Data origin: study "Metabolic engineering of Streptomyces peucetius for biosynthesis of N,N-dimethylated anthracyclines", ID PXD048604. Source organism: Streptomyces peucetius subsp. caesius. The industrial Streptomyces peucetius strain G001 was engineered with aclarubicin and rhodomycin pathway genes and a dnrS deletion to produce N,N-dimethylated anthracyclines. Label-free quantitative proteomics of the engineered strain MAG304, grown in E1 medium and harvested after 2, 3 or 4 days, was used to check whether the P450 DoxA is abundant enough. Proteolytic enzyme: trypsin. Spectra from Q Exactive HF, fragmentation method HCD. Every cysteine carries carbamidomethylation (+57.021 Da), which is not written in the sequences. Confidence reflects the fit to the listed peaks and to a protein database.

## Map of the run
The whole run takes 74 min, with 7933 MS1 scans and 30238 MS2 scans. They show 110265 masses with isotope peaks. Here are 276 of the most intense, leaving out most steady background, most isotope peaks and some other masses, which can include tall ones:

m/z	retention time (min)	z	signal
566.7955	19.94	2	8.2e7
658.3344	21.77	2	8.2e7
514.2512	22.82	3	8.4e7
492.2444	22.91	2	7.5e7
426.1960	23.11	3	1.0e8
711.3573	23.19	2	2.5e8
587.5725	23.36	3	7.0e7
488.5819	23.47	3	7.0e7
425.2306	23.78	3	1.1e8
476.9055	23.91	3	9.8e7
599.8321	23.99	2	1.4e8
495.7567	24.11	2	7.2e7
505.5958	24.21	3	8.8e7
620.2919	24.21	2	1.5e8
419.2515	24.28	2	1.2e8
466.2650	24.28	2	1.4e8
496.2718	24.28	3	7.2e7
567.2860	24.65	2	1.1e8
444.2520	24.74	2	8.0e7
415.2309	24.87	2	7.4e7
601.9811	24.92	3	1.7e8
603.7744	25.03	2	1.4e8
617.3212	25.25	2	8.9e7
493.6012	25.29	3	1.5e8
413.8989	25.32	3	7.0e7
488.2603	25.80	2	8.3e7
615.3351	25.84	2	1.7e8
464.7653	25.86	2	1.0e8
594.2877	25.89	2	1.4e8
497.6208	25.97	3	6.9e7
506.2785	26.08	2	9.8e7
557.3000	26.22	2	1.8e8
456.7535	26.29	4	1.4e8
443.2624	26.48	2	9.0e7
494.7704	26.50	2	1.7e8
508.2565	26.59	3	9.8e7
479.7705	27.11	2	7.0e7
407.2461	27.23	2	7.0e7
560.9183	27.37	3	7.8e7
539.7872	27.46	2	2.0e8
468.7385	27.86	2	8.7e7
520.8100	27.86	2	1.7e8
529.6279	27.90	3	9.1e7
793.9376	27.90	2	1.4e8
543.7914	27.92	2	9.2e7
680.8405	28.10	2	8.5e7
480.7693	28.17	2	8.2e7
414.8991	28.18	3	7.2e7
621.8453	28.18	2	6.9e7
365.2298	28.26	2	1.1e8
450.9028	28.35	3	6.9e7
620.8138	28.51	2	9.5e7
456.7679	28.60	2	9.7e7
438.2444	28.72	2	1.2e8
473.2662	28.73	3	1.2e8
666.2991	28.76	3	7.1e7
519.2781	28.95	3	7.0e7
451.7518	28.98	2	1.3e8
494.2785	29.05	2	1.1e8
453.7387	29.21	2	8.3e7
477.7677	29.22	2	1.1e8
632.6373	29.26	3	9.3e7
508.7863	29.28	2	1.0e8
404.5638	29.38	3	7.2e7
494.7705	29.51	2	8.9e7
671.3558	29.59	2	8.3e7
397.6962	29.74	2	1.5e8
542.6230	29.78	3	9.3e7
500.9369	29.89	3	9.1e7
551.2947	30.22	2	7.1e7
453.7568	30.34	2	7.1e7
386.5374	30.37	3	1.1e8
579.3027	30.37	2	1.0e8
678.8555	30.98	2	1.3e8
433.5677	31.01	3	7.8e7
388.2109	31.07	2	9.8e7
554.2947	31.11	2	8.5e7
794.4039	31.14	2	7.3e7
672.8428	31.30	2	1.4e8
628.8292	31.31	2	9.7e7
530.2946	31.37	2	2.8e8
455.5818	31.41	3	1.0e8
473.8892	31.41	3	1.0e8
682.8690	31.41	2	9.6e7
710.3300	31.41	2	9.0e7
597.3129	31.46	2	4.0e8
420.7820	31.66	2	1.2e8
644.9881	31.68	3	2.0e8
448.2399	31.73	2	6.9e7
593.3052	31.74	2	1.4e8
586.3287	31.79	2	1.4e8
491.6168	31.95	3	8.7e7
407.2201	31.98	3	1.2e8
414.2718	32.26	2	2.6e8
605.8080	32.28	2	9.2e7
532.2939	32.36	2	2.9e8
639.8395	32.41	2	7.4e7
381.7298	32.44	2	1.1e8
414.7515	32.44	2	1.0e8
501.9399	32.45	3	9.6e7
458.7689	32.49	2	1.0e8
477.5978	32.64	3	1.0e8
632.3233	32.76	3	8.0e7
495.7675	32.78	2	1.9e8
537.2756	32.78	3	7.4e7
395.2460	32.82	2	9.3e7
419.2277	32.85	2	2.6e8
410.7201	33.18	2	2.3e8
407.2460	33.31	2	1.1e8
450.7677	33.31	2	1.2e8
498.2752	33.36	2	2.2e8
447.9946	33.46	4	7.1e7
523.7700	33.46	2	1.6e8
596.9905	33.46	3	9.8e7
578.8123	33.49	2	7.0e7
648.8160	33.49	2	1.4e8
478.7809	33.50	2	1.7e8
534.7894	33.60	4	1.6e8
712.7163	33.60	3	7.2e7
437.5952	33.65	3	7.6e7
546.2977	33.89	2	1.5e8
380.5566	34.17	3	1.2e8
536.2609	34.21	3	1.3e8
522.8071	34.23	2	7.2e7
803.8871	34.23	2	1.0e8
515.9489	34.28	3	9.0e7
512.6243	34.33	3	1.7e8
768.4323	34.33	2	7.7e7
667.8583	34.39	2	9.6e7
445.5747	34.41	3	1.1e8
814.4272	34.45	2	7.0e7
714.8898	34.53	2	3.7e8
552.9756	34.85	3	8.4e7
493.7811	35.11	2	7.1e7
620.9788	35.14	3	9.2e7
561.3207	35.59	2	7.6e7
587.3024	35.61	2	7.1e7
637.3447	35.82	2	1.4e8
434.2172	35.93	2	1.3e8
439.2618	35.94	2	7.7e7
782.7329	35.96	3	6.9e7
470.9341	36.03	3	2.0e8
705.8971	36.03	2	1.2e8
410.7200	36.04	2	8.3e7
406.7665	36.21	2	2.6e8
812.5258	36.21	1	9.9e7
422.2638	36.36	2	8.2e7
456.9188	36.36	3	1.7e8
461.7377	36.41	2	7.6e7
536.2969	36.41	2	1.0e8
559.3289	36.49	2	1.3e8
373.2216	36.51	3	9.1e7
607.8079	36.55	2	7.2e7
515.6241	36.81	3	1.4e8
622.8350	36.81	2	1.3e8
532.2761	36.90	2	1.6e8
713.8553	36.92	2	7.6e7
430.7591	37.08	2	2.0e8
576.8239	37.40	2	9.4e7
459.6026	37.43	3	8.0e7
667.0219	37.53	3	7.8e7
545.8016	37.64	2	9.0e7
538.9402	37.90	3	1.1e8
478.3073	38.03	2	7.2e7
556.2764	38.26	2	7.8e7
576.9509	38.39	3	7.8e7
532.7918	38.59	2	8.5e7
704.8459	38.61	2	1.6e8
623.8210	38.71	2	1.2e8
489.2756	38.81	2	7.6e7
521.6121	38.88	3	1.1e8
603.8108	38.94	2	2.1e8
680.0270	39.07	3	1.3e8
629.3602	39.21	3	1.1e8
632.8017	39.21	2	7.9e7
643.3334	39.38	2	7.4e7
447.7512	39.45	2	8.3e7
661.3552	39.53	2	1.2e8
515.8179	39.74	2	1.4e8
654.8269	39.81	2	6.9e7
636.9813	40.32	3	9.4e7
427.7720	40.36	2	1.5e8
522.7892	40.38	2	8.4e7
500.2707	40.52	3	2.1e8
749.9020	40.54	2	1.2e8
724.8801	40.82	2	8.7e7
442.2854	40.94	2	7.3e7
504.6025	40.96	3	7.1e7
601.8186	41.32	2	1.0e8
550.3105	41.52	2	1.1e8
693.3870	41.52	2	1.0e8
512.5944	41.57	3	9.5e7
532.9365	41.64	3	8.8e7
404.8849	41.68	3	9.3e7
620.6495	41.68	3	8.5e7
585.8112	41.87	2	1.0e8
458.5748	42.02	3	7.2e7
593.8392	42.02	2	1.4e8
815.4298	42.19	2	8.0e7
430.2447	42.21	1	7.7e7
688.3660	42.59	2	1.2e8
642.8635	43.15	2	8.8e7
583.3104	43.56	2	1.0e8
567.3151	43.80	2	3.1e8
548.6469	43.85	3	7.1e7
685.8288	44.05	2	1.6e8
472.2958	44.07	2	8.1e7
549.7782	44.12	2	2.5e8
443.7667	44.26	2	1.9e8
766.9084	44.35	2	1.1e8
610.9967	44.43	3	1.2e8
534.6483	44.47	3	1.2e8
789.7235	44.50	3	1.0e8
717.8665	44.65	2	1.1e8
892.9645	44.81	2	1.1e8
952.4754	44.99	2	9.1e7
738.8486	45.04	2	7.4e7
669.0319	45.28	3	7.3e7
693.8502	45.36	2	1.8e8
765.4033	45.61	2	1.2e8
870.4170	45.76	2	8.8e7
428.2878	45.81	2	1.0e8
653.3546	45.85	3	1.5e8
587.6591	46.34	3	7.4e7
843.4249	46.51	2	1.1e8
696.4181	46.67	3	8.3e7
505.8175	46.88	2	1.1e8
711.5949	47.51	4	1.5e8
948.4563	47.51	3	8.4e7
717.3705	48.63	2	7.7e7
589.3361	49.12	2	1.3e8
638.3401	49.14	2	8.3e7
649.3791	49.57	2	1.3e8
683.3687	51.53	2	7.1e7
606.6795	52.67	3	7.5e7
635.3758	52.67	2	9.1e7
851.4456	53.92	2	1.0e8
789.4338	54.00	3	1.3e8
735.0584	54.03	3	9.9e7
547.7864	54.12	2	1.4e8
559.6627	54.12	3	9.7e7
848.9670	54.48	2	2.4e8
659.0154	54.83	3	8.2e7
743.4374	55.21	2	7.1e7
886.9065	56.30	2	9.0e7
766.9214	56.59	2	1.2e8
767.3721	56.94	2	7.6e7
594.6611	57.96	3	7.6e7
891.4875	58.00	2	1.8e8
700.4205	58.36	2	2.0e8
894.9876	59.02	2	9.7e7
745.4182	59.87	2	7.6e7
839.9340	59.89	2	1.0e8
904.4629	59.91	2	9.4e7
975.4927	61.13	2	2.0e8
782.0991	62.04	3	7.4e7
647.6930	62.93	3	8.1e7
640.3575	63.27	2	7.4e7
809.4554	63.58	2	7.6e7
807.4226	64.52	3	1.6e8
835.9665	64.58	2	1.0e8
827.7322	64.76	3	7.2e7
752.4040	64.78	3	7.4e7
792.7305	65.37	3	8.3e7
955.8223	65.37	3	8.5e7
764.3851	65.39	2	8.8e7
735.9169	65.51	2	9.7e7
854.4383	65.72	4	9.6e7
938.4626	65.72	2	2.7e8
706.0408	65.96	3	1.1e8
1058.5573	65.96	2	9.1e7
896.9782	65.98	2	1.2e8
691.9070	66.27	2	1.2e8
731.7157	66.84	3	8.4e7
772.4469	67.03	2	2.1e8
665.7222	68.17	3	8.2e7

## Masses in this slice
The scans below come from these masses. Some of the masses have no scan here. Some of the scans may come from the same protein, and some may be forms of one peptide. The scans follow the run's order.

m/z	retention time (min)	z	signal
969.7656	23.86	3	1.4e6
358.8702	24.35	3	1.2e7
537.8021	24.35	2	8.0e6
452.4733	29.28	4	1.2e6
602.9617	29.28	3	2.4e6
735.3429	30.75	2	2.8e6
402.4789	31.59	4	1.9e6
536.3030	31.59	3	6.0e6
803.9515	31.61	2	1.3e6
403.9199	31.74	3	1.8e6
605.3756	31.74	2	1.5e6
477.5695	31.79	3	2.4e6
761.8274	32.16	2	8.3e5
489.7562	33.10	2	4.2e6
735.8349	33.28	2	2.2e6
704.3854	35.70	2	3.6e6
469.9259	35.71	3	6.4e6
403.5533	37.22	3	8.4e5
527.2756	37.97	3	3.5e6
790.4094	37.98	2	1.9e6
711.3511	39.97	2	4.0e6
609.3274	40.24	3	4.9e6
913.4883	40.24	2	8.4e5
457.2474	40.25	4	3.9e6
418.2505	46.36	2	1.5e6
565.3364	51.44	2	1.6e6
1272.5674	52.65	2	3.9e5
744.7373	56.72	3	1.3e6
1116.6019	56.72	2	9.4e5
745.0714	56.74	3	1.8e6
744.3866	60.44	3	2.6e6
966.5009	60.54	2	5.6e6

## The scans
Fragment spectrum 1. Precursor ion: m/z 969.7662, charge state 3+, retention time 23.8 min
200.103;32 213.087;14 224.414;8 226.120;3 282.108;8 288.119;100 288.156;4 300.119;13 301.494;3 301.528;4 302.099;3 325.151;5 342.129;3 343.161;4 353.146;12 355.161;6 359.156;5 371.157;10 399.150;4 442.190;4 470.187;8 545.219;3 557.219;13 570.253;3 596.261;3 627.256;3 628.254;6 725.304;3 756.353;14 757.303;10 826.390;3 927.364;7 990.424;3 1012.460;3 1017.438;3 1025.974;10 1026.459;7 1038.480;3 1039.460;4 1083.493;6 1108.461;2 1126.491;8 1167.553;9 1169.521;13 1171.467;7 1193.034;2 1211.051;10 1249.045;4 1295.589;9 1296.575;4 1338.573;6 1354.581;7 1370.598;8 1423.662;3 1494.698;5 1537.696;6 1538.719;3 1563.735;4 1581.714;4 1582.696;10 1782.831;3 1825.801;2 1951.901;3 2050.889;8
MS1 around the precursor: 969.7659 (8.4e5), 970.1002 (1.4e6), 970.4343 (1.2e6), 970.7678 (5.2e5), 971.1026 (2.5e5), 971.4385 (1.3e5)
Shortlist:
1. AQPDSAPGAESDAKPDAKPESTPDEGAPGD | fairly high
Marked peaks: 200.103: b2, 213.087: internal PD, 226.120: internal QP, 282.108: internal PDS-H2O, 288.119: y3, 300.119: internal PDS, 302.099: internal DEG, 342.129: internal PDE, 355.161: internal PGAE, 359.156: y4, 371.157: internal PDSA, 399.150: internal PDEG, 470.187: internal PDEGA, 545.219: y6, 557.219: internal PGAESD, 570.253: b6, 757.303: y8, 927.364: y10-H2O, 1083.493: y22-H2O^2, 1108.461: b12-H2O, 1169.521: y24^2, 1171.467: y12, 1354.581: y28^2, 1370.598: y14, 1537.696: b16, 1582.696: y16

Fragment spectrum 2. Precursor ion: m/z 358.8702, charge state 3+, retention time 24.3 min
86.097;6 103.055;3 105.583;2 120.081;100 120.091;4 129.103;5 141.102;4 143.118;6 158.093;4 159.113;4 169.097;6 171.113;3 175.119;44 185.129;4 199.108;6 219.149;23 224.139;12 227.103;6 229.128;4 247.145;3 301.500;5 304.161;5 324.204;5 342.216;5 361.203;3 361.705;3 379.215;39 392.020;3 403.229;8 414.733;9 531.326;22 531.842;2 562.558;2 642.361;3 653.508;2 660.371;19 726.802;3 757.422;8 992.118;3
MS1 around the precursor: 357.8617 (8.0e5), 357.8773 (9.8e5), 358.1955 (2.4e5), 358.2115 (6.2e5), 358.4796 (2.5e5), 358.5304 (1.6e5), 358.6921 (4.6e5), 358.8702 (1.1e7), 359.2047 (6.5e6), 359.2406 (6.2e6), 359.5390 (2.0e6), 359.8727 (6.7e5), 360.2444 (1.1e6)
Shortlist:
1. FVAPEKVER | high
Protein: Response regulator transcription factor (OGH68_16910, A0ABY6IAX4)
Marked peaks: 120.081: Imm-F, 141.102: internal AP-CO, 143.118: internal VA-CO, 158.093: y1-NH3, 169.097: internal AP, 171.113: internal VA, 175.119: y1, 199.108: internal PE-CO, 219.149: a2, 227.103: internal PE, 247.145: b2, 304.161: y2, 379.215: y6^2, 403.229: y3, 414.733: y7^2, 531.326: y4, 642.361: y5-H2O, 660.371: y5, 757.422: y6

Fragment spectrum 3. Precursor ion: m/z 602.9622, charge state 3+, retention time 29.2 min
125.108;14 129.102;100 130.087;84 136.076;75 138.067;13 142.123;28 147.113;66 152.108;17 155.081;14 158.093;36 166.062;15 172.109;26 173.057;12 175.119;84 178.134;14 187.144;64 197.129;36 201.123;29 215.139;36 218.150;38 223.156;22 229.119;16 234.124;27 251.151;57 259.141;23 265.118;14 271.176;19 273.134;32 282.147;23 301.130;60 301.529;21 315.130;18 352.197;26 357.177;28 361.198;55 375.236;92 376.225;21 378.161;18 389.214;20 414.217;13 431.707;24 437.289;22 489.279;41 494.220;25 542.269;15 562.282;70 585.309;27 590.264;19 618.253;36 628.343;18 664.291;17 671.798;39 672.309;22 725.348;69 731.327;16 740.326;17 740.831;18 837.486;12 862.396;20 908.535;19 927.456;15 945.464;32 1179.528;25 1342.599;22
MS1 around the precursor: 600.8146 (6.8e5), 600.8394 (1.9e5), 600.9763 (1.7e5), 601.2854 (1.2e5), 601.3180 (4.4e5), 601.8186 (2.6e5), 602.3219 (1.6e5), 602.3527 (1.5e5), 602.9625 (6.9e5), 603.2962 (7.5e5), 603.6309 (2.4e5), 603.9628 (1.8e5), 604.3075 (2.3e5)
Shortlist:
1. LTLHYTTDHYGEGTAK | high
Protein: ABC transporter substrate-binding protein (OGH68_06925, A0ABY6I2M3)
Marked peaks: 129.102: y1-H2O, 130.087: y1-NH3, 136.076: Imm-Y, 147.113: y1, 187.144: a2, 197.129: b2-H2O, 201.123: y2-NH3, 215.139: b2, 218.150: y2, 223.156: internal LH-CO, 251.151: internal LH, 265.118: internal YT, 273.134: y6-NH3^2, 301.130: internal HY, 352.197: internal TLH, 376.225: y4, 414.217: internal LHY, 431.707: y8^2, 562.282: y6, 590.264: y11^2, 628.343: b5, 671.798: y12^2, 725.348: y7, 731.327: y13-H2O^2, 740.326: y13^2, 740.831: y13^2 isotope, 862.396: y8, 927.456: b8-H2O, 945.464: b8, 1179.528: y11, 1342.599: y12

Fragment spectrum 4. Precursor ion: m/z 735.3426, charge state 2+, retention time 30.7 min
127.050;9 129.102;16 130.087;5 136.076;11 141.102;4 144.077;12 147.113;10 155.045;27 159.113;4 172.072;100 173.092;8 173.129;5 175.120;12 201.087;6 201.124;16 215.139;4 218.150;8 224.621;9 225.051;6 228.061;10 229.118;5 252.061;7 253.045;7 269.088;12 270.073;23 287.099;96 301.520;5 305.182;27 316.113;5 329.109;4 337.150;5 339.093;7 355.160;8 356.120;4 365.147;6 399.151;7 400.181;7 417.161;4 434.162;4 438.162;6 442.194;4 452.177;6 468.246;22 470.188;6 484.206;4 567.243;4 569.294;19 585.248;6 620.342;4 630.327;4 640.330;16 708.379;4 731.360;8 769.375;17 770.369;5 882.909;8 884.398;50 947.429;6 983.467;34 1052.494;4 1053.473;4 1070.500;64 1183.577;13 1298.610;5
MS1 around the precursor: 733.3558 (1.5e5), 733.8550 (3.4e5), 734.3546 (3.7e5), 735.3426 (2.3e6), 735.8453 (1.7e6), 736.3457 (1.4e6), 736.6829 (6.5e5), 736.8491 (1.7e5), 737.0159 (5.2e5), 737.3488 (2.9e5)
Shortlist:
1. NGDLSVDEATYSAK | high
Protein: Response regulator transcription factor (OGH68_16910, A0ABY6IAX4)
Marked peaks: 129.102: y1-H2O, 130.087: y1-NH3, 136.076: Imm-Y, 144.077: a2, 147.113: y1, 155.045: b2-NH3, 172.072: b2, 173.092: internal AT, 201.087: internal EA, 201.124: y2-NH3, 218.150: y2, 229.118: internal DL, 269.088: b3-H2O, 270.073: b3-NH3, 287.099: b3, 305.182: y3, 316.113: internal DEA, 400.181: b4, 417.161: internal DEAT, 468.246: y4, 470.188: b5-NH3, 569.294: y5, 640.330: y6, 769.375: y7, 884.398: y8, 983.467: y9, 1052.494: y10-H2O, 1053.473: y10-NH3, 1070.500: y10, 1183.577: y11, 1298.610: y12

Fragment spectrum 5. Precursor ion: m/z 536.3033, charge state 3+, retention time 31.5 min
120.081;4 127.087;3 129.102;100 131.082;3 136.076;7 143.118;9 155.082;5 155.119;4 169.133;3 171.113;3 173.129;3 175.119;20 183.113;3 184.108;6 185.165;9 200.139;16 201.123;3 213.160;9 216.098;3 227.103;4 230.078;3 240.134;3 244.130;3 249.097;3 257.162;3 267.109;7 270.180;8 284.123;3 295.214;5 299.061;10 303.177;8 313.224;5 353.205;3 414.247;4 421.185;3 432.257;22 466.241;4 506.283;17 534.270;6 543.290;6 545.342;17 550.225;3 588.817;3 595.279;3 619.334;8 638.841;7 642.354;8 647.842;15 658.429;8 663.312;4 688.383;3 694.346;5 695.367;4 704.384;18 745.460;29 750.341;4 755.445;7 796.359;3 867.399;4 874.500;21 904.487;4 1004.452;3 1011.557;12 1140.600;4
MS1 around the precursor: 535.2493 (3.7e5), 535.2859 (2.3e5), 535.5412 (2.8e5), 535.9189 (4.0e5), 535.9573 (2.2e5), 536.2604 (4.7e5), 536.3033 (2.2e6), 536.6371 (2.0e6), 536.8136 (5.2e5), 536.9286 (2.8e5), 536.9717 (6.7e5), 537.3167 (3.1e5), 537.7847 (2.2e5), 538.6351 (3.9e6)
Shortlist:
1. AKLGPEHESLIGTVR | high
Protein: Response regulator transcription factor (OGH68_16910, A0ABY6IAX4)
Marked peaks: 127.087: internal GP-CO, 143.118: internal LG-CO, 155.082: internal GP, 171.113: internal LG, 173.129: internal SL-CO, 175.119: y1, 183.113: b2-NH3, 200.139: b2, 201.123: internal SL, 227.103: internal PE, 249.097: internal EH-H2O, 257.162: y2-NH3, 267.109: internal EH, 284.123: internal GPE, 295.214: b3-H2O, 313.224: b3, 414.247: y4-H2O, 421.185: internal GPEH, 432.257: y4, 466.241: b9-H2O^2, 506.283: y9^2, 545.342: y5, 619.334: y11^2, 638.841: y12-H2O^2, 647.842: y12^2, 658.429: y6, 704.384: y13^2, 745.460: y7, 874.500: y8, 1011.557: y9, 1140.600: y10

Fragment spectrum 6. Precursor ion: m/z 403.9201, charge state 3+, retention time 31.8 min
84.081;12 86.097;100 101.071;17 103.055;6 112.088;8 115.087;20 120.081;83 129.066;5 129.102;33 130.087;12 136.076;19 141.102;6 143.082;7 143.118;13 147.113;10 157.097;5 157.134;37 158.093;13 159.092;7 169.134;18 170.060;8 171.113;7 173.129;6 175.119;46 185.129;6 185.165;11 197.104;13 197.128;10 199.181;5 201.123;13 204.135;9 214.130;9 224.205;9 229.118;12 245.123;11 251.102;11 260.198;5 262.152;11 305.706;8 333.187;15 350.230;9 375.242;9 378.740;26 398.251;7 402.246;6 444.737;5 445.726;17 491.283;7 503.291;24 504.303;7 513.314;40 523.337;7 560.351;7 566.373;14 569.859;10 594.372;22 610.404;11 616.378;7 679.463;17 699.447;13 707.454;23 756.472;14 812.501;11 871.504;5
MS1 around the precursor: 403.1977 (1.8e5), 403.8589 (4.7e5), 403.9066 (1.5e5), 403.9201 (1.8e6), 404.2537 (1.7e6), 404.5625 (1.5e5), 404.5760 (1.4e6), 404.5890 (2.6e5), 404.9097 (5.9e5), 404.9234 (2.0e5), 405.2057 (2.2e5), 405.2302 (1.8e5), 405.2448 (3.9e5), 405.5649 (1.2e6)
Shortlist:
1. ALGRPVLVAASR | high
Protein: Dihydropteroate synthase (folP, A0ABY6IA65)
Marked peaks: 86.097: Imm-L/I, 112.088: Imm-R-NH3, 157.134: a2, 158.093: y1-NH3, 175.119: y1, 185.129: b2, 245.123: y2-NH3, 262.152: y2, 333.187: y3, 398.251: b4, 503.291: y5, 504.303: y10-H2O^2, 513.314: y10^2, 566.373: a6, 569.859: y11^2, 594.372: b6, 616.378: y6, 679.463: a7, 707.454: b7, 812.501: y8

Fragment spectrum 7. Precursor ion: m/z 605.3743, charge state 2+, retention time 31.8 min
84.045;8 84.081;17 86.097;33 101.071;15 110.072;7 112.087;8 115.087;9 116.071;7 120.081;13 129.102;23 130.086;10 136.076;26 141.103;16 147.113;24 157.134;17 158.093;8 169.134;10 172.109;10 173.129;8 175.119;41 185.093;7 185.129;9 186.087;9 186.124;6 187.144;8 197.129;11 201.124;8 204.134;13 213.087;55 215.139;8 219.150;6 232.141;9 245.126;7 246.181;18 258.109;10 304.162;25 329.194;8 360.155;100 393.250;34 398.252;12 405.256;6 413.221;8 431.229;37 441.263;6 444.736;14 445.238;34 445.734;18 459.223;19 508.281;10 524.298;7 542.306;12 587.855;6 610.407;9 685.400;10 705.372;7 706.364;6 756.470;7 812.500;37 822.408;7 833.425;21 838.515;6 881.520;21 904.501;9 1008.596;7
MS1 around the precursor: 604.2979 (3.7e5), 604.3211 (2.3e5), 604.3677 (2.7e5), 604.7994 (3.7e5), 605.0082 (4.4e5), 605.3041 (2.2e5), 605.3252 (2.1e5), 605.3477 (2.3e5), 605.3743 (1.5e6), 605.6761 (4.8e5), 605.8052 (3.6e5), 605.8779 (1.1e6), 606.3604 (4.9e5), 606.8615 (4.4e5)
The same neutral mass as scan 6, in a different charge state and at about the same time. Shared peaks include scan 6's b2, b4, y1 and y8.
Shortlist:
1. ALGRPVLVAASR | fairly high
Protein: Dihydropteroate synthase (folP, A0ABY6IA65)
Marked peaks: 86.097: Imm-L/I, 112.087: Imm-R-NH3, 157.134: a2, 158.093: y1-NH3, 175.119: y1, 185.129: b2, 245.126: y2-NH3, 398.252: b4, 812.500: y8, 1008.596: y10-NH3
Likely interfering peptide: RVGGATYQVPVEVKPGR [z=3] - 232.141: y2, 329.194: y3, 542.306: b6, 685.400: y6, 705.372: b7, 833.425: b8, 881.520: y8

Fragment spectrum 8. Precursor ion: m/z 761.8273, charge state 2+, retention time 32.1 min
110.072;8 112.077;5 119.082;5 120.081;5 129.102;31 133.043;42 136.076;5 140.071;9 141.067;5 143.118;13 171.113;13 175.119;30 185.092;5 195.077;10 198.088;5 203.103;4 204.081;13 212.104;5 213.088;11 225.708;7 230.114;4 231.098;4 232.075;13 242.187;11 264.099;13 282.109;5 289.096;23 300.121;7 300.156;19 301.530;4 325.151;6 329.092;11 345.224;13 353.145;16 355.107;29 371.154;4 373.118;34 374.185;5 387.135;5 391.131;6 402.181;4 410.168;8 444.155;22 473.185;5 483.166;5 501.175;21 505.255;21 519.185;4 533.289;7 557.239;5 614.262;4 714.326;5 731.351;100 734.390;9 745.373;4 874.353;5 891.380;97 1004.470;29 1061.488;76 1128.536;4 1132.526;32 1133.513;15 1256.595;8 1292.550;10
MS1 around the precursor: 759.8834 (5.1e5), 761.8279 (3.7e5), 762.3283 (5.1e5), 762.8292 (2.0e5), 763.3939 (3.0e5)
Shortlist:
1. ETCAGLCPECGIR | high
Marked peaks: 133.043: Imm-C(cam), 143.118: internal GL-CO, 171.113: internal GL, 175.119: y1, 203.103: a2, 204.081: internal CA-CO, 213.088: b2-H2O, 231.098: b2, 232.075: internal CA, 289.096: internal CAG, 345.224: y3, 373.118: b3-H2O, 387.135: internal CPE, 391.131: b3, 402.181: internal CAGL, 444.155: b4-H2O, 501.175: b5-H2O, 505.255: y4, 519.185: b5, 557.239: internal PECGI, 614.262: b6-H2O, 714.326: y6-NH3, 731.351: y6, 874.353: y7-NH3, 891.380: y7, 1004.470: y8, 1061.488: y9, 1132.526: y10, 1292.550: y11

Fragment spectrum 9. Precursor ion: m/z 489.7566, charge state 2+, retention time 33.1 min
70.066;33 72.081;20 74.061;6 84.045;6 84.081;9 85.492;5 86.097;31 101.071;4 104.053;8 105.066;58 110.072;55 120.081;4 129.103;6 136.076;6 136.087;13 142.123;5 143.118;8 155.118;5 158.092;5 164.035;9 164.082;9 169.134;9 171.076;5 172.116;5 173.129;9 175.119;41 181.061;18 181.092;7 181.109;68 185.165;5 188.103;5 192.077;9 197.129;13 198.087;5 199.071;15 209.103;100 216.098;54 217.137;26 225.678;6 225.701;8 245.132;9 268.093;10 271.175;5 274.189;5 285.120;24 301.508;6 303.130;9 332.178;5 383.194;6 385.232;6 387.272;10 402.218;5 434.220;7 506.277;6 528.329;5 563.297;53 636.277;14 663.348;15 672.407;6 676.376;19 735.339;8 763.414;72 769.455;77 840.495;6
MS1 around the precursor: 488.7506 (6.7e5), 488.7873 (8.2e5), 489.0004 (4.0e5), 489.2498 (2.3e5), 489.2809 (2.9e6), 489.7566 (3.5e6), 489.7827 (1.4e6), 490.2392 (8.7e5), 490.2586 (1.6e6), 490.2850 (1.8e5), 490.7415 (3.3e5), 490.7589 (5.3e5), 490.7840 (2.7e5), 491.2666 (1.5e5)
Shortlist:
1. SQSIGSMIR | medium
2. SQSIGSMLR | very low
Marked peaks for the first candidate: 84.045: Imm-Q-NH3, 86.097: Imm-L/I, 101.071: Imm-Q, 104.053: Imm-M, 158.092: y1-NH3, 175.119: y1, 188.103: a2, 198.087: b2-H2O, 199.071: b2-NH3, 216.098: b2, 245.132: y4-NH3^2, 271.175: y2-NH3, 285.120: b3-H2O, 303.130: b3, 402.218: y3-NH3, 506.277: y4, 563.297: y5, 676.376: y6, 763.414: y7

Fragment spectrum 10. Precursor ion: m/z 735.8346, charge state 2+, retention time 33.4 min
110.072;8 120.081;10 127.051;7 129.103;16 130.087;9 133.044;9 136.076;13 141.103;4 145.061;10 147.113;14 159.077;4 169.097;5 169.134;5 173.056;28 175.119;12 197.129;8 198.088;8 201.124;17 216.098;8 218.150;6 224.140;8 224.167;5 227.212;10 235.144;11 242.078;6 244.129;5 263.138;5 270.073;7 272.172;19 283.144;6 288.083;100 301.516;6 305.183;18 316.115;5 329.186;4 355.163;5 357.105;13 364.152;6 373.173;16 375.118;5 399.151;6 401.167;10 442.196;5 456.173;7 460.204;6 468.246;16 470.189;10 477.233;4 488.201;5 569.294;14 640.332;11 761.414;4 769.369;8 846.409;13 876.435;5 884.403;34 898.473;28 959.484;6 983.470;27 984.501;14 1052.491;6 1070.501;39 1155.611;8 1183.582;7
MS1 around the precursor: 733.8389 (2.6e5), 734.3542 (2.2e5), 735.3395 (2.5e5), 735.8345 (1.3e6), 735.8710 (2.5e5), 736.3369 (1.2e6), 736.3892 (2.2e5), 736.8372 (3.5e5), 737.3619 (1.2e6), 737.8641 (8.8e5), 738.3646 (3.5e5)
Relative to scan 4, the neutral mass is about 0.98 Da heavier. Shared peaks include scan 4's y4, y5, y6, y7, y8, y9, y10 and y11. Shifted by that mass: that scan's b2 to 173.056, b3 to 288.083, b4 to 401.167.
Shortlist:
1. N[+0.9840]GDLSVDEATYSAK | high
Protein: Response regulator transcription factor (OGH68_16910, A0ABY6IAX4)
Marked peaks: 129.103: y1-H2O, 130.087: y1-NH3, 136.076: Imm-Y, 145.061: a2, 147.113: y1, 159.077: internal SA, 173.056: b2, 201.124: y2-NH3, 218.150: y2, 270.073: b3-H2O, 288.083: b3, 305.183: y3, 316.115: internal DEA, 373.173: a4, 401.167: b4, 460.204: a5, 468.246: y4, 470.189: b5-H2O, 488.201: b5, 569.294: y5, 640.332: y6, 769.369: y7, 884.403: y8, 983.470: y9, 1052.491: y10-H2O, 1070.501: y10, 1183.582: y11

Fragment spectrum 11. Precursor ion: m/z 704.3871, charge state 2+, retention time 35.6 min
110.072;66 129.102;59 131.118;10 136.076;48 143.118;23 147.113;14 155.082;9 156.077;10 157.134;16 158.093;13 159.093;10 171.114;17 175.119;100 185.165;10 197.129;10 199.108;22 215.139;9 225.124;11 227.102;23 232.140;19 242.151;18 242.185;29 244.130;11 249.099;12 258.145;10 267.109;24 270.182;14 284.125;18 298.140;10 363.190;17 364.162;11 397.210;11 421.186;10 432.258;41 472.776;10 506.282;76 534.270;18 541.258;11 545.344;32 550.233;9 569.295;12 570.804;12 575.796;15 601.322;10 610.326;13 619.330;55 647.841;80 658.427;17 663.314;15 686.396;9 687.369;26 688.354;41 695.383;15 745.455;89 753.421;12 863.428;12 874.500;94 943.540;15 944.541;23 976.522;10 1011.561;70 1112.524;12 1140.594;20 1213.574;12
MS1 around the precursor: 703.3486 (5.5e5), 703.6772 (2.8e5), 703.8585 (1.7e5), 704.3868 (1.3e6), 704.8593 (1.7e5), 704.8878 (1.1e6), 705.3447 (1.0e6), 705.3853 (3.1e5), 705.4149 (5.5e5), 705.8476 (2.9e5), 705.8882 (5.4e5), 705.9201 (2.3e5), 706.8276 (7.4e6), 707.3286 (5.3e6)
Against scan 5, the neutral mass is about 199.13 Da lighter. The peaks in common include that scan's y6, y7, y8, y9, y9^2, y10, y11^2 and y12^2.
Shortlist:
1. LGPEHESLIGTVR | high
Protein: Response regulator transcription factor (OGH68_16910, A0ABY6IAX4)
Marked peaks: 110.072: Imm-H, 143.118: a2, 155.082: internal GP, 158.093: y1-NH3, 171.114: b2, 175.119: y1, 199.108: internal PE-CO, 227.102: internal PE, 249.099: internal EH-H2O, 258.145: internal GTV, 267.109: internal EH, 284.125: internal GPE, 364.162: internal PEH, 397.210: b4, 421.186: internal GPEH, 432.258: y4, 506.282: y9^2, 534.270: b5, 545.344: y5, 570.804: y10^2, 610.326: y11-H2O^2, 619.330: y11^2, 647.841: y12^2, 658.427: y6, 663.314: b6, 695.383: parent-H2O^2, 745.455: y7, 863.428: b8, 874.500: y8, 976.522: b9, 1011.561: y9, 1140.594: y10

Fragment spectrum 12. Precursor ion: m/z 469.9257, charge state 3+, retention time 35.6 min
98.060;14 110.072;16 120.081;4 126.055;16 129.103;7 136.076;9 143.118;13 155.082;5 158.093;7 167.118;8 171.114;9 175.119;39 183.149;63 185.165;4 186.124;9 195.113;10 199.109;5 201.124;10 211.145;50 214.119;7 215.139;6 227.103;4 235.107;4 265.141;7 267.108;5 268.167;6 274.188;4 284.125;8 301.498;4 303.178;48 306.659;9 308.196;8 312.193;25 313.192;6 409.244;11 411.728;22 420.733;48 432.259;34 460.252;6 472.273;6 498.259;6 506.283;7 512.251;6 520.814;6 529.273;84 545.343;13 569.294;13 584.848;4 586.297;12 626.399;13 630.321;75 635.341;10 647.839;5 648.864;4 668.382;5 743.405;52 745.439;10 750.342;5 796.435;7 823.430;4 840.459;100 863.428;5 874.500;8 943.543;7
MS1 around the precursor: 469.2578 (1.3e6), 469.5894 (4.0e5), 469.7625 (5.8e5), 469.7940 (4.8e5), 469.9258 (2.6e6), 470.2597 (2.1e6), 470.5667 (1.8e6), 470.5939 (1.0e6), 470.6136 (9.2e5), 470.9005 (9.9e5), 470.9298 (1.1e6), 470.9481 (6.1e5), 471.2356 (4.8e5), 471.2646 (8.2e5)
The same neutral mass as scan 11, in a different charge state and at about the same time. The peaks in common include scan 11's b2, b8, y1, y4, y5, y8, y9^2 and y12^2.
Shortlist:
1. LGPEHESLIGTVR | high
Protein: Response regulator transcription factor (OGH68_16910, A0ABY6IAX4)
Marked peaks: 110.072: Imm-H, 143.118: a2, 158.093: y1-NH3, 171.114: b2, 175.119: y1, 268.167: b3, 274.188: y2, 432.259: y4, 506.283: y9^2, 545.343: y5, 647.839: y12^2, 750.342: b7, 863.428: b8, 874.500: y8

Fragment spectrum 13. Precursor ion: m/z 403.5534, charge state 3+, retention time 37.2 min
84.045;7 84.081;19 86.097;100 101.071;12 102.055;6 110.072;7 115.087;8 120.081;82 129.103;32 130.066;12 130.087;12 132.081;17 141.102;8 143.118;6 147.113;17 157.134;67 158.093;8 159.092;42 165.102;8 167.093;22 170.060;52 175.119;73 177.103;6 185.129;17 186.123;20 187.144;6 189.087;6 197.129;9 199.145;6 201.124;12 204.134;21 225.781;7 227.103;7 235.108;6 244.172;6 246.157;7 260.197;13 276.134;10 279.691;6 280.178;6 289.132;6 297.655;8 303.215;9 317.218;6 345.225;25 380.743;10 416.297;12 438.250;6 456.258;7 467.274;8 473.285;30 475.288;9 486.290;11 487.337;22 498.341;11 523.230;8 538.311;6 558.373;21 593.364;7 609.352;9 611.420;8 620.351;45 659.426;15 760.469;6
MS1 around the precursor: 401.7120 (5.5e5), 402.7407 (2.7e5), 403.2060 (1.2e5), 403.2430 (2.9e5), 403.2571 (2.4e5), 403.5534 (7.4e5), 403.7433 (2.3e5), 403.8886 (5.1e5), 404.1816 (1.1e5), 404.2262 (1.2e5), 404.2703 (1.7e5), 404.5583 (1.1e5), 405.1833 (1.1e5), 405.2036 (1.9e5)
Shortlist:
1. WFDTTAAIKR | high
Protein: Dihydropteroate synthase (folP, A0ABY6IA65)
Marked peaks: 84.081: Imm-K-NH3, 86.097: Imm-L/I, 120.081: Imm-F, 158.093: y1-NH3, 159.092: Imm-W, 175.119: y1, 244.172: y4^2, 279.691: y5^2, 303.215: y2, 380.743: y7^2, 416.297: y3, 438.250: y8^2, 487.337: y4, 558.373: y5, 659.426: y6, 760.469: y7

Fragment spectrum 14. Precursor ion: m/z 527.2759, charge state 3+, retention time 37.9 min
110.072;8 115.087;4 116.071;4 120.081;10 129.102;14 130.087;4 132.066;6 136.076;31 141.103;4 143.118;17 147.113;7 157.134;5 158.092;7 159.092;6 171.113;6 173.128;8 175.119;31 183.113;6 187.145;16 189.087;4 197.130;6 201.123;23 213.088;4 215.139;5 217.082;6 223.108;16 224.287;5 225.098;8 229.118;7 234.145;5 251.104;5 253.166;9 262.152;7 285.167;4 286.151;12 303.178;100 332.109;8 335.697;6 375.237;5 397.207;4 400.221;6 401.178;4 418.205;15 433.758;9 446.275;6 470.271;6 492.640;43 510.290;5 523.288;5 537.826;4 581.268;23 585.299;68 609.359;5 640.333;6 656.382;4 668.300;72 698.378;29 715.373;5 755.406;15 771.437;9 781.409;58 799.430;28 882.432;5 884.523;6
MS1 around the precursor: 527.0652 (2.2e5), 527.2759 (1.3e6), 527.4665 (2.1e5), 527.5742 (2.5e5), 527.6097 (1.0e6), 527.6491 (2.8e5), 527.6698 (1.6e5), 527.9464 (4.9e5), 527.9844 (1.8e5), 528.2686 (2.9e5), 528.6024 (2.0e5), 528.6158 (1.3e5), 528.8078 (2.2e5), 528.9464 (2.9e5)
Shortlist:
1. LRAEDLTLSYDQR | high
Marked peaks: 136.076: Imm-Y, 158.092: y1-NH3, 173.128: internal LS-CO, 175.119: y1, 183.113: internal LS-H2O, 187.145: internal LT-CO, 197.130: internal LT-H2O, 201.123: internal LS, 215.139: internal LT, 223.108: internal SY-CO, 229.118: internal DL, 251.104: internal SY, 253.166: b2-NH3, 285.167: y2-H2O, 286.151: y2-NH3, 303.178: y2, 400.221: b7^2, 401.178: y3-NH3, 418.205: y3, 470.271: b4, 581.268: y4, 585.299: b5, 668.300: y5, 698.378: b6, 771.437: a7, 799.430: b7, 882.432: y7

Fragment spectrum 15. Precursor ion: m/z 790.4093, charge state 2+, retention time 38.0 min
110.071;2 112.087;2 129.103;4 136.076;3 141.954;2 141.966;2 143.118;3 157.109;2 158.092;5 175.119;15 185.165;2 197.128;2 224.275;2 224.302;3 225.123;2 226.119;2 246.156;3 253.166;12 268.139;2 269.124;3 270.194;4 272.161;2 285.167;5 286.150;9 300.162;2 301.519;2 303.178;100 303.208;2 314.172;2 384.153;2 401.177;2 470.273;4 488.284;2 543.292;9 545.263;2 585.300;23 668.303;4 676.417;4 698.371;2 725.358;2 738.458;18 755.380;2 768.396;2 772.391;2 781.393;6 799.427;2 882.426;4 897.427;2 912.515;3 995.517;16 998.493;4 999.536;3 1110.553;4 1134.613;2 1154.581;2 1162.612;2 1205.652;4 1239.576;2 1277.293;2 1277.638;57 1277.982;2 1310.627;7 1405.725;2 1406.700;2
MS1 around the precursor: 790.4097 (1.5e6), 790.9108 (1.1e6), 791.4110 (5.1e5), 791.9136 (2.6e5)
Same neutral mass as scan 14, at another charge and at about the same time. Shared peaks include that scan's b4, b5, b7, y1, y2, y5 and y7.
Shortlist:
1. LRAEDLTLSYDQR | high
Marked peaks: 112.087: Imm-R-NH3, 136.076: Imm-Y, 157.109: y1-H2O, 158.092: y1-NH3, 175.119: y1, 253.166: b2-NH3, 270.194: b2, 285.167: y2-H2O, 286.150: y2-NH3, 303.178: y2, 401.177: y3-NH3, 470.273: b4, 585.300: b5, 668.303: y5, 725.358: y12-NH3^2, 781.393: y6, 799.427: b7, 882.426: y7, 912.515: b8, 995.517: y8, 999.536: b9, 1110.553: y9, 1134.613: a10, 1162.612: b10, 1239.576: y10, 1277.638: b11, 1310.627: y11

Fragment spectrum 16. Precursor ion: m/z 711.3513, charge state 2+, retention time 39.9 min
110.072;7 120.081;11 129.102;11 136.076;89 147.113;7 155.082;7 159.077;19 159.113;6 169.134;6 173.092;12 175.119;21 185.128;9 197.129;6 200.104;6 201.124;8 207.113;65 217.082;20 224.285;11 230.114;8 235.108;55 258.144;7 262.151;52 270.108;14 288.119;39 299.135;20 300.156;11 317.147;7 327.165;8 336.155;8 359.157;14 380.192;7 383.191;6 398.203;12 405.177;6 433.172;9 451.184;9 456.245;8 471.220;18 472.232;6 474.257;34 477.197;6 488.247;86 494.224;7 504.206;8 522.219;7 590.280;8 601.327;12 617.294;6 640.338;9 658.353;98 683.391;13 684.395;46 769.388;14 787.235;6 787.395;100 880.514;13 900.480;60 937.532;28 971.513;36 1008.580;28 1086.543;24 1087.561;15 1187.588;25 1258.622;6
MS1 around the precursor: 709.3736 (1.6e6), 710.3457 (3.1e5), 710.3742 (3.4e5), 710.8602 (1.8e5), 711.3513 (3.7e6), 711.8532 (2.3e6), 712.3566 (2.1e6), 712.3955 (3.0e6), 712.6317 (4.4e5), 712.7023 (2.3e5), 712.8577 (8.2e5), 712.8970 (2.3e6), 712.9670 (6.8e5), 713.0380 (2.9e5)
Shortlist:
1. YATDALEGLPESR | high
Marked peaks: 136.076: Imm-Y, 155.082: internal AT-H2O, 173.092: internal AT, 175.119: y1, 185.128: internal AL, 207.113: a2, 217.082: internal TD, 235.108: b2, 262.151: y2, 270.108: internal ATD-H2O, 288.119: internal ATD, 300.156: internal DAL, 336.155: b3, 359.157: internal ATDA, 433.172: b4-H2O, 451.184: b4, 471.220: y4-NH3, 488.247: y4, 494.224: a5, 504.206: b5-H2O, 522.219: b5, 601.327: y5, 617.294: b6-H2O, 640.338: y6-H2O, 658.353: y6, 769.388: y7-H2O, 787.395: y7, 900.480: y8, 971.513: y9, 1086.543: y10, 1187.588: y11, 1258.622: y12

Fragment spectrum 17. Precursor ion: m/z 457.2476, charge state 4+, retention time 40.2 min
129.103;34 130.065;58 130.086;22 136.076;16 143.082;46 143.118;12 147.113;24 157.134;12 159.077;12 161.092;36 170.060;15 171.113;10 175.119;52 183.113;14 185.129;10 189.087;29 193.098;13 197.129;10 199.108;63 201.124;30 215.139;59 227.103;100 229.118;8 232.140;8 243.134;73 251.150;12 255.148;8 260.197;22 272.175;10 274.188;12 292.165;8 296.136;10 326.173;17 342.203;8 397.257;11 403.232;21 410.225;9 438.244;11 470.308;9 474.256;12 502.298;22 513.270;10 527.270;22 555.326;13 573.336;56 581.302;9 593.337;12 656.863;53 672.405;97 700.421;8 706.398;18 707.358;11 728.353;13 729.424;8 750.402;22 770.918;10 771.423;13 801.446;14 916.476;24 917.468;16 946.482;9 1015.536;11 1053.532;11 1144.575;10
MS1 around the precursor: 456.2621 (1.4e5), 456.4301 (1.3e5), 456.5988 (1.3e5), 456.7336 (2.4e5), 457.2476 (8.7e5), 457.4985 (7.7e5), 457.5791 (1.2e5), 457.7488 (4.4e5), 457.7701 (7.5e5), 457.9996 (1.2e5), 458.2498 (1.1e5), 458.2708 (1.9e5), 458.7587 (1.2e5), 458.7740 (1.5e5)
Shortlist:
1. STPEVPLRPYMSAHLK | high
Marked peaks: 129.103: y1-H2O, 130.086: y1-NH3, 136.076: Imm-Y, 147.113: y1, 161.092: a2, 189.087: b2, 260.197: y2, 397.257: y3, 410.225: y14^4, 438.244: y11^3, 555.326: y5, 656.863: y11^2, 706.398: y12^2, 770.918: y13^2, 771.423: y13^2 isotope, 946.482: y8
Likely interfering peptide: LEVAVLDR [z=2] - 175.119: y1, 243.134: b2, 342.203: b3, 403.232: y3, 502.298: y4, 573.336: y5, 672.405: y6, 801.446: y7

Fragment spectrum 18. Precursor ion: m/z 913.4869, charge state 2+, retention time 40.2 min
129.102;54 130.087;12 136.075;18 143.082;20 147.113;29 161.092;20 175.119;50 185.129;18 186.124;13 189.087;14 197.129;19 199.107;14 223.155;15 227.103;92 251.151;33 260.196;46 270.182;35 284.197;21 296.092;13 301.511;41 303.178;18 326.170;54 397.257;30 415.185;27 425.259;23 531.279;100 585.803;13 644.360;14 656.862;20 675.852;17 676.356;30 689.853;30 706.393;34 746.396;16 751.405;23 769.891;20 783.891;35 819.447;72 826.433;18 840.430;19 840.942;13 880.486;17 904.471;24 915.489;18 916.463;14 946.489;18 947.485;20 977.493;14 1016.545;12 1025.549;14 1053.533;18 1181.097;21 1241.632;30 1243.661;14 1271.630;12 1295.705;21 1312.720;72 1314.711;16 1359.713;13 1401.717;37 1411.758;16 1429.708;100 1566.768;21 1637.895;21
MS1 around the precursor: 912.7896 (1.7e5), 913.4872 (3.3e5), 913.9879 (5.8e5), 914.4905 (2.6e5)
Same neutral mass as scan 17, at another charge and at about the same time. Shared peaks include that scan's b2, y1, y2, y3, y8, y11^2 and y12^2.
Shortlist:
1. STPEVPLRPYMSAHLK | high
Marked peaks: 129.102: y1-H2O, 130.087: y1-NH3, 136.075: Imm-Y, 147.113: y1, 161.092: a2, 189.087: b2, 260.196: y2, 326.170: internal PEV, 397.257: y3, 415.185: b4, 656.862: y11^2, 706.393: y12^2, 783.891: b14^2, 819.447: y14^2, 840.430: b15^2, 880.486: b8, 904.471: parent-H2O^2, 946.489: y8, 947.485: y8 isotope, 1271.630: b11, 1295.705: y11-NH3, 1312.720: y11, 1401.717: a13, 1429.708: b13, 1566.768: b14, 1637.895: y14

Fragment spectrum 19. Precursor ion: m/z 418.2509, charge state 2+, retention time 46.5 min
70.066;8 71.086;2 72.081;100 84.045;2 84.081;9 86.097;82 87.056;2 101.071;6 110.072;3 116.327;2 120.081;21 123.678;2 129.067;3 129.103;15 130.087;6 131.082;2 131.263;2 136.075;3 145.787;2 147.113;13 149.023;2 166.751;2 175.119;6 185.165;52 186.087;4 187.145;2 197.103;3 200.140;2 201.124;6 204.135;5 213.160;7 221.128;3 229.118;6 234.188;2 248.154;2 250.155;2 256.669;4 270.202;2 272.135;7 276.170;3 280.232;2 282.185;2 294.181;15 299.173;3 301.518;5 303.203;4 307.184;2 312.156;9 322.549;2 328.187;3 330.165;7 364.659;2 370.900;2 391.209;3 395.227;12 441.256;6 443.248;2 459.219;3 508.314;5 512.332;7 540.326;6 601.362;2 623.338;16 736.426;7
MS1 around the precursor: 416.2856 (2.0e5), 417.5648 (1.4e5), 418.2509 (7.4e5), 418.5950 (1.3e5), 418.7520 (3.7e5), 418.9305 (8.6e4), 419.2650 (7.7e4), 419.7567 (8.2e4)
Shortlist:
1. VLDLTFK | high
Protein: Response regulator transcription factor (OGH68_16910, A0ABY6IAX4)
Marked peaks: 72.081: Imm-V, 84.081: Imm-K-NH3, 86.097: Imm-L/I, 120.081: Imm-F, 129.103: y1-H2O, 130.087: y1-NH3, 147.113: y1, 185.165: a2, 201.124: internal LD-CO, 213.160: b2, 229.118: internal LD, 276.170: y2-H2O, 294.181: y2, 312.156: internal DLT-H2O, 328.187: b3, 330.165: internal DLT, 395.227: y3, 443.248: internal LDLT, 508.314: y4, 623.338: y5, 736.426: y6

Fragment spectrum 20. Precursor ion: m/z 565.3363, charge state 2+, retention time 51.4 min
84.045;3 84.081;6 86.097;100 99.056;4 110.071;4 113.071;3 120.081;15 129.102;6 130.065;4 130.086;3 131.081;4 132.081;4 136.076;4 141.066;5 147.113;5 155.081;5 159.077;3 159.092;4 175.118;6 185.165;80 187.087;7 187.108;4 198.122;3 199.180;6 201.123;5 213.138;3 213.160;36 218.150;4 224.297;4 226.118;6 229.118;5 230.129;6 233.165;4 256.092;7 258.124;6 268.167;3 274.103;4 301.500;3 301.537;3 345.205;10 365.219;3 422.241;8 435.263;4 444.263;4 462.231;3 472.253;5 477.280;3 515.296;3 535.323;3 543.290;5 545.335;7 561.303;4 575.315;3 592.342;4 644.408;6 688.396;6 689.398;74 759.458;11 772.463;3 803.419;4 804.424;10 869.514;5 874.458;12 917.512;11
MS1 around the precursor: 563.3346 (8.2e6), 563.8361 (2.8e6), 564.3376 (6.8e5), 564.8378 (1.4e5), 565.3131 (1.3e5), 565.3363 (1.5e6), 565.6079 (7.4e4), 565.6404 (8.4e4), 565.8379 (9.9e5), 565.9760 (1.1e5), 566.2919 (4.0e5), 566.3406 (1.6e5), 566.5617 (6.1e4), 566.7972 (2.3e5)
Shortlist:
1. IVIDPGLGFAK | high
Protein: Dihydropteroate synthase (folP, A0ABY6IA65)
Marked peaks: 84.081: Imm-K-NH3, 86.097: Imm-L/I, 120.081: Imm-F, 129.102: y1-H2O, 130.086: y1-NH3, 147.113: y1, 155.081: internal PG, 185.165: a2, 201.123: y2-NH3, 213.160: b2, 218.150: y2, 229.118: internal ID, 268.167: y5^2, 345.205: y7^2, 365.219: y3, 422.241: y4, 472.253: internal PGLGF, 535.323: y5, 543.290: internal PGLGFA, 575.315: y6-NH3, 592.342: y6, 689.398: y7, 804.424: y8, 917.512: y9

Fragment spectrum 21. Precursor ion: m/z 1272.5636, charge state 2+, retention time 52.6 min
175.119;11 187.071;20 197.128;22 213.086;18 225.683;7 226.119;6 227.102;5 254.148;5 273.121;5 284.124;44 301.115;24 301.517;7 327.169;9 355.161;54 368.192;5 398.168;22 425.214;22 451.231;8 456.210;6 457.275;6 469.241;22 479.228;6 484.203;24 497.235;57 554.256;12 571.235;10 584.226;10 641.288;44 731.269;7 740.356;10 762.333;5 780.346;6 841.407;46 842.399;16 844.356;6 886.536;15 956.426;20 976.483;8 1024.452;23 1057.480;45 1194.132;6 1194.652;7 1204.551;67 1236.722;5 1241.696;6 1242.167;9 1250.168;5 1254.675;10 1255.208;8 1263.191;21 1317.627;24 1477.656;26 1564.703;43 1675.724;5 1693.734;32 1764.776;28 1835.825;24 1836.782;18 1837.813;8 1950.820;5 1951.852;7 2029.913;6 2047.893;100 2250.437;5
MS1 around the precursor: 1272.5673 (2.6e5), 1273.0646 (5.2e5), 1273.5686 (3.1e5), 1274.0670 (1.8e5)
Shortlist:
1. GGGEPVPDAAESCIFTDTVSESYR | high
Protein: ABC transporter substrate-binding protein (OGH68_06925, A0ABY6I2M3)
Marked peaks: 175.119: y1, 187.071: internal GE, 197.128: internal PV, 213.086: internal PD, 227.102: internal EP, 273.121: a4, 284.124: internal GEP, 301.115: b4, 355.161: internal PDAA, 398.168: b5, 425.214: y3, 469.241: a6, 479.228: b6-H2O, 484.203: internal PDAAE, 497.235: b6, 554.256: y4, 571.235: internal PDAAES, 641.288: y5, 740.356: y6, 762.333: b9-H2O, 780.346: b9, 841.407: y7, 956.426: y8, 1024.452: y18^2, 1057.480: y9, 1204.551: y10, 1317.627: y11, 1477.656: y12, 1564.703: y13, 1675.724: y14-H2O, 1693.734: y14, 1764.776: y15, 1835.825: y16, 1950.820: y17, 2029.913: y18-H2O, 2047.893: y18

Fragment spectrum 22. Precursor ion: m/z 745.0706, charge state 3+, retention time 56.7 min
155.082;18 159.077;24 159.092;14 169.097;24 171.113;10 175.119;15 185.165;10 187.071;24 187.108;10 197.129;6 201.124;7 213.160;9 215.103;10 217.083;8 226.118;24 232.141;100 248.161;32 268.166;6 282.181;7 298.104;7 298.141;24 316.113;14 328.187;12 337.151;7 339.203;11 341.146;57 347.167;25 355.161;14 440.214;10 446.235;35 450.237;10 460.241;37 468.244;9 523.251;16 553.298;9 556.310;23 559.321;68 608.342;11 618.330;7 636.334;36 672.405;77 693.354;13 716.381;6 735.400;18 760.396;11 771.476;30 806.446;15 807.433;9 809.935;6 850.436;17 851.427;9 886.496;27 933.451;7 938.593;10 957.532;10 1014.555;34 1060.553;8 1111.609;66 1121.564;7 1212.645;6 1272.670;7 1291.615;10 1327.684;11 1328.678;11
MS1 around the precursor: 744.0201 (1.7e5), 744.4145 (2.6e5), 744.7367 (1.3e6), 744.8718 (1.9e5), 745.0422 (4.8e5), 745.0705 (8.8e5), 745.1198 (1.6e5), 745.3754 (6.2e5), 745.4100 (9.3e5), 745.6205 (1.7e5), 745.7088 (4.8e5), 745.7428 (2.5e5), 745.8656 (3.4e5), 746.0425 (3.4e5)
Shortlist:
1. VAPAEGPALVDTPGADVILVDGR isolated at M+1 | high
Protein: Response regulator transcription factor (OGH68_16910, A0ABY6IAX4)
Marked peaks: 155.082: internal GP, 159.077: internal EG-CO, 169.097: internal AP, 171.113: b2, 175.119: y1, 185.165: internal LV-CO, 187.071: internal EG, 187.108: internal VD-CO, 213.160: internal LV, 215.103: internal VD, 217.083: internal DT, 226.118: internal GPA, 232.141: y2, 268.166: b3, 282.181: internal PAL, 298.141: internal PAE, 328.187: y6-NH3^2, 339.203: b4, 341.146: internal PGAD, 347.167: y3, 355.161: internal PAEG, 440.214: internal PGADV, 446.235: y4, 450.237: b5-H2O, 468.244: b5, 523.251: internal PAEGPA, 553.298: internal PGADVI, 556.310: y11^2, 559.321: y5, 672.405: y6, 693.354: b8, 771.476: y7, 806.446: b9, 886.496: y8, 957.532: y9, 1014.555: y10, 1111.609: y11, 1212.645: y12, 1327.684: y13, 1328.678: b15-H2O

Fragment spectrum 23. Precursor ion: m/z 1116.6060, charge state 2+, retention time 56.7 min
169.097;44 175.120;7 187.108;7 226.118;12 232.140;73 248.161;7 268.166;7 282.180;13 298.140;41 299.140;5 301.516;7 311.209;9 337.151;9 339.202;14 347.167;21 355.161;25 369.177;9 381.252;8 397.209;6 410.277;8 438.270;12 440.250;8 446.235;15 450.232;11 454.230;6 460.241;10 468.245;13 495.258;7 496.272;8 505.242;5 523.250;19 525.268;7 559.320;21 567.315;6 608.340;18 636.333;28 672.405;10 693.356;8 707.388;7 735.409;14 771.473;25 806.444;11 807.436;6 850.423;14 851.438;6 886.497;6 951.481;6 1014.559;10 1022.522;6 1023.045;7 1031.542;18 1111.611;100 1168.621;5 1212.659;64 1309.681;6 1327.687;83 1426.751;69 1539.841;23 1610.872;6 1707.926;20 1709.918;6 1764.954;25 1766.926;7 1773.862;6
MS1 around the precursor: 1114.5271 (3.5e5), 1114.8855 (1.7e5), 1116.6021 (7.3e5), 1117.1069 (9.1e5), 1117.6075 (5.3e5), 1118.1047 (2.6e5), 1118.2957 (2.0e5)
Shortlist:
1. VAPAEGPALVDTPGADVILVDGR | fairly high
Protein: Response regulator transcription factor (OGH68_16910, A0ABY6IAX4)
Marked peaks: 169.097: internal AP, 175.120: y1, 226.118: internal GPA, 232.140: y2, 268.166: b3, 282.180: internal PAL, 298.140: internal PAE, 311.209: a4, 339.202: b4, 347.167: y3, 355.161: internal PAEG, 369.177: internal APAE, 381.252: internal PALV, 440.250: a5, 446.235: y4, 450.232: b5-H2O, 468.245: b5, 523.250: internal PAEGPA, 525.268: b6, 559.320: y5, 672.405: y6, 693.356: b8, 771.473: y7, 806.444: b9, 886.497: y8, 1014.559: y10, 1031.542: y21^2, 1111.611: y11, 1212.659: y12, 1309.681: y13-H2O, 1327.687: y13, 1426.751: y14, 1539.841: y15, 1610.872: y16, 1707.926: y17, 1764.954: y18

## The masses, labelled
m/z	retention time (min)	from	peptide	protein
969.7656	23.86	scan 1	AQPDSAPGAESDAKPDAKPESTPDEGAPGD	-
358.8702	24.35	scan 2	FVAPEKVER	Response regulator transcription factor (A0ABY6IAX4)
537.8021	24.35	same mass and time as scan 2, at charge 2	FVAPEKVER	Response regulator transcription factor (A0ABY6IAX4)
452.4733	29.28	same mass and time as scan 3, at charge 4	LTLHYTTDHYGEGTAK	ABC transporter substrate-binding protein (A0ABY6I2M3)
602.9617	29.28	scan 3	LTLHYTTDHYGEGTAK	ABC transporter substrate-binding protein (A0ABY6I2M3)
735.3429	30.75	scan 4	NGDLSVDEATYSAK	Response regulator transcription factor (A0ABY6IAX4)
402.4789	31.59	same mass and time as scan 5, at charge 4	AKLGPEHESLIGTVR	Response regulator transcription factor (A0ABY6IAX4)
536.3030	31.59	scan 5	AKLGPEHESLIGTVR	Response regulator transcription factor (A0ABY6IAX4)
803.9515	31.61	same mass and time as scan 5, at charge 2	AKLGPEHESLIGTVR	Response regulator transcription factor (A0ABY6IAX4)
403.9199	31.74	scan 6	ALGRPVLVAASR	folP
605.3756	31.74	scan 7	ALGRPVLVAASR	folP
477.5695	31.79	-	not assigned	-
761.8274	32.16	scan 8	ETCAGLCPECGIR	-
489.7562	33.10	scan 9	SQSIGSMIR (I or L uncertain)	-
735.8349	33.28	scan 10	N[+0.9840]GDLSVDEATYSAK	Response regulator transcription factor (A0ABY6IAX4)
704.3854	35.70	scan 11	LGPEHESLIGTVR	Response regulator transcription factor (A0ABY6IAX4)
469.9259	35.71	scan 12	LGPEHESLIGTVR	Response regulator transcription factor (A0ABY6IAX4)
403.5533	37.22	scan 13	WFDTTAAIKR	folP
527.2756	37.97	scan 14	LRAEDLTLSYDQR	-
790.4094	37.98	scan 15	LRAEDLTLSYDQR	-
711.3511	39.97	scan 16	YATDALEGLPESR	-
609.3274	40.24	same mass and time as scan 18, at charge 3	STPEVPLRPYMSAHLK	-
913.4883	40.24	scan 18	STPEVPLRPYMSAHLK	-
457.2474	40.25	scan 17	STPEVPLRPYMSAHLK	-
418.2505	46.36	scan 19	VLDLTFK	Response regulator transcription factor (A0ABY6IAX4)
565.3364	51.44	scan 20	IVIDPGLGFAK	folP
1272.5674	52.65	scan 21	GGGEPVPDAAESCIFTDTVSESYR	ABC transporter substrate-binding protein (A0ABY6I2M3)
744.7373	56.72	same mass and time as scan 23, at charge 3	VAPAEGPALVDTPGADVILVDGR	Response regulator transcription factor (A0ABY6IAX4)
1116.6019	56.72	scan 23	VAPAEGPALVDTPGADVILVDGR	Response regulator transcription factor (A0ABY6IAX4)
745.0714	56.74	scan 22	VAPAEGPALVDTPGADVILVDGR isolated at M+1	Response regulator transcription factor (A0ABY6IAX4)
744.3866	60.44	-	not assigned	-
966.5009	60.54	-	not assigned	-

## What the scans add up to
- Scans 2, 4, 5, 10, 11, 12, 19, 22 and 23: 6 peptides of Response regulator transcription factor (OGH68_16910, A0ABY6IAX4). These scans cover residues 30-52, 129-142, 147-153, 199-213 and 219-227 of its 259 residues.
- Scans 3 and 21: 2 peptides of ABC transporter substrate-binding protein (OGH68_06925, A0ABY6I2M3). These scans cover residues 80-103 and 372-387 of its 533 residues.
- Scans 6, 7, 13 and 20: 3 peptides of Dihydropteroate synthase (folP, A0ABY6IA65). These scans cover residues 38-47, 186-196 and 213-224 of its 285 residues.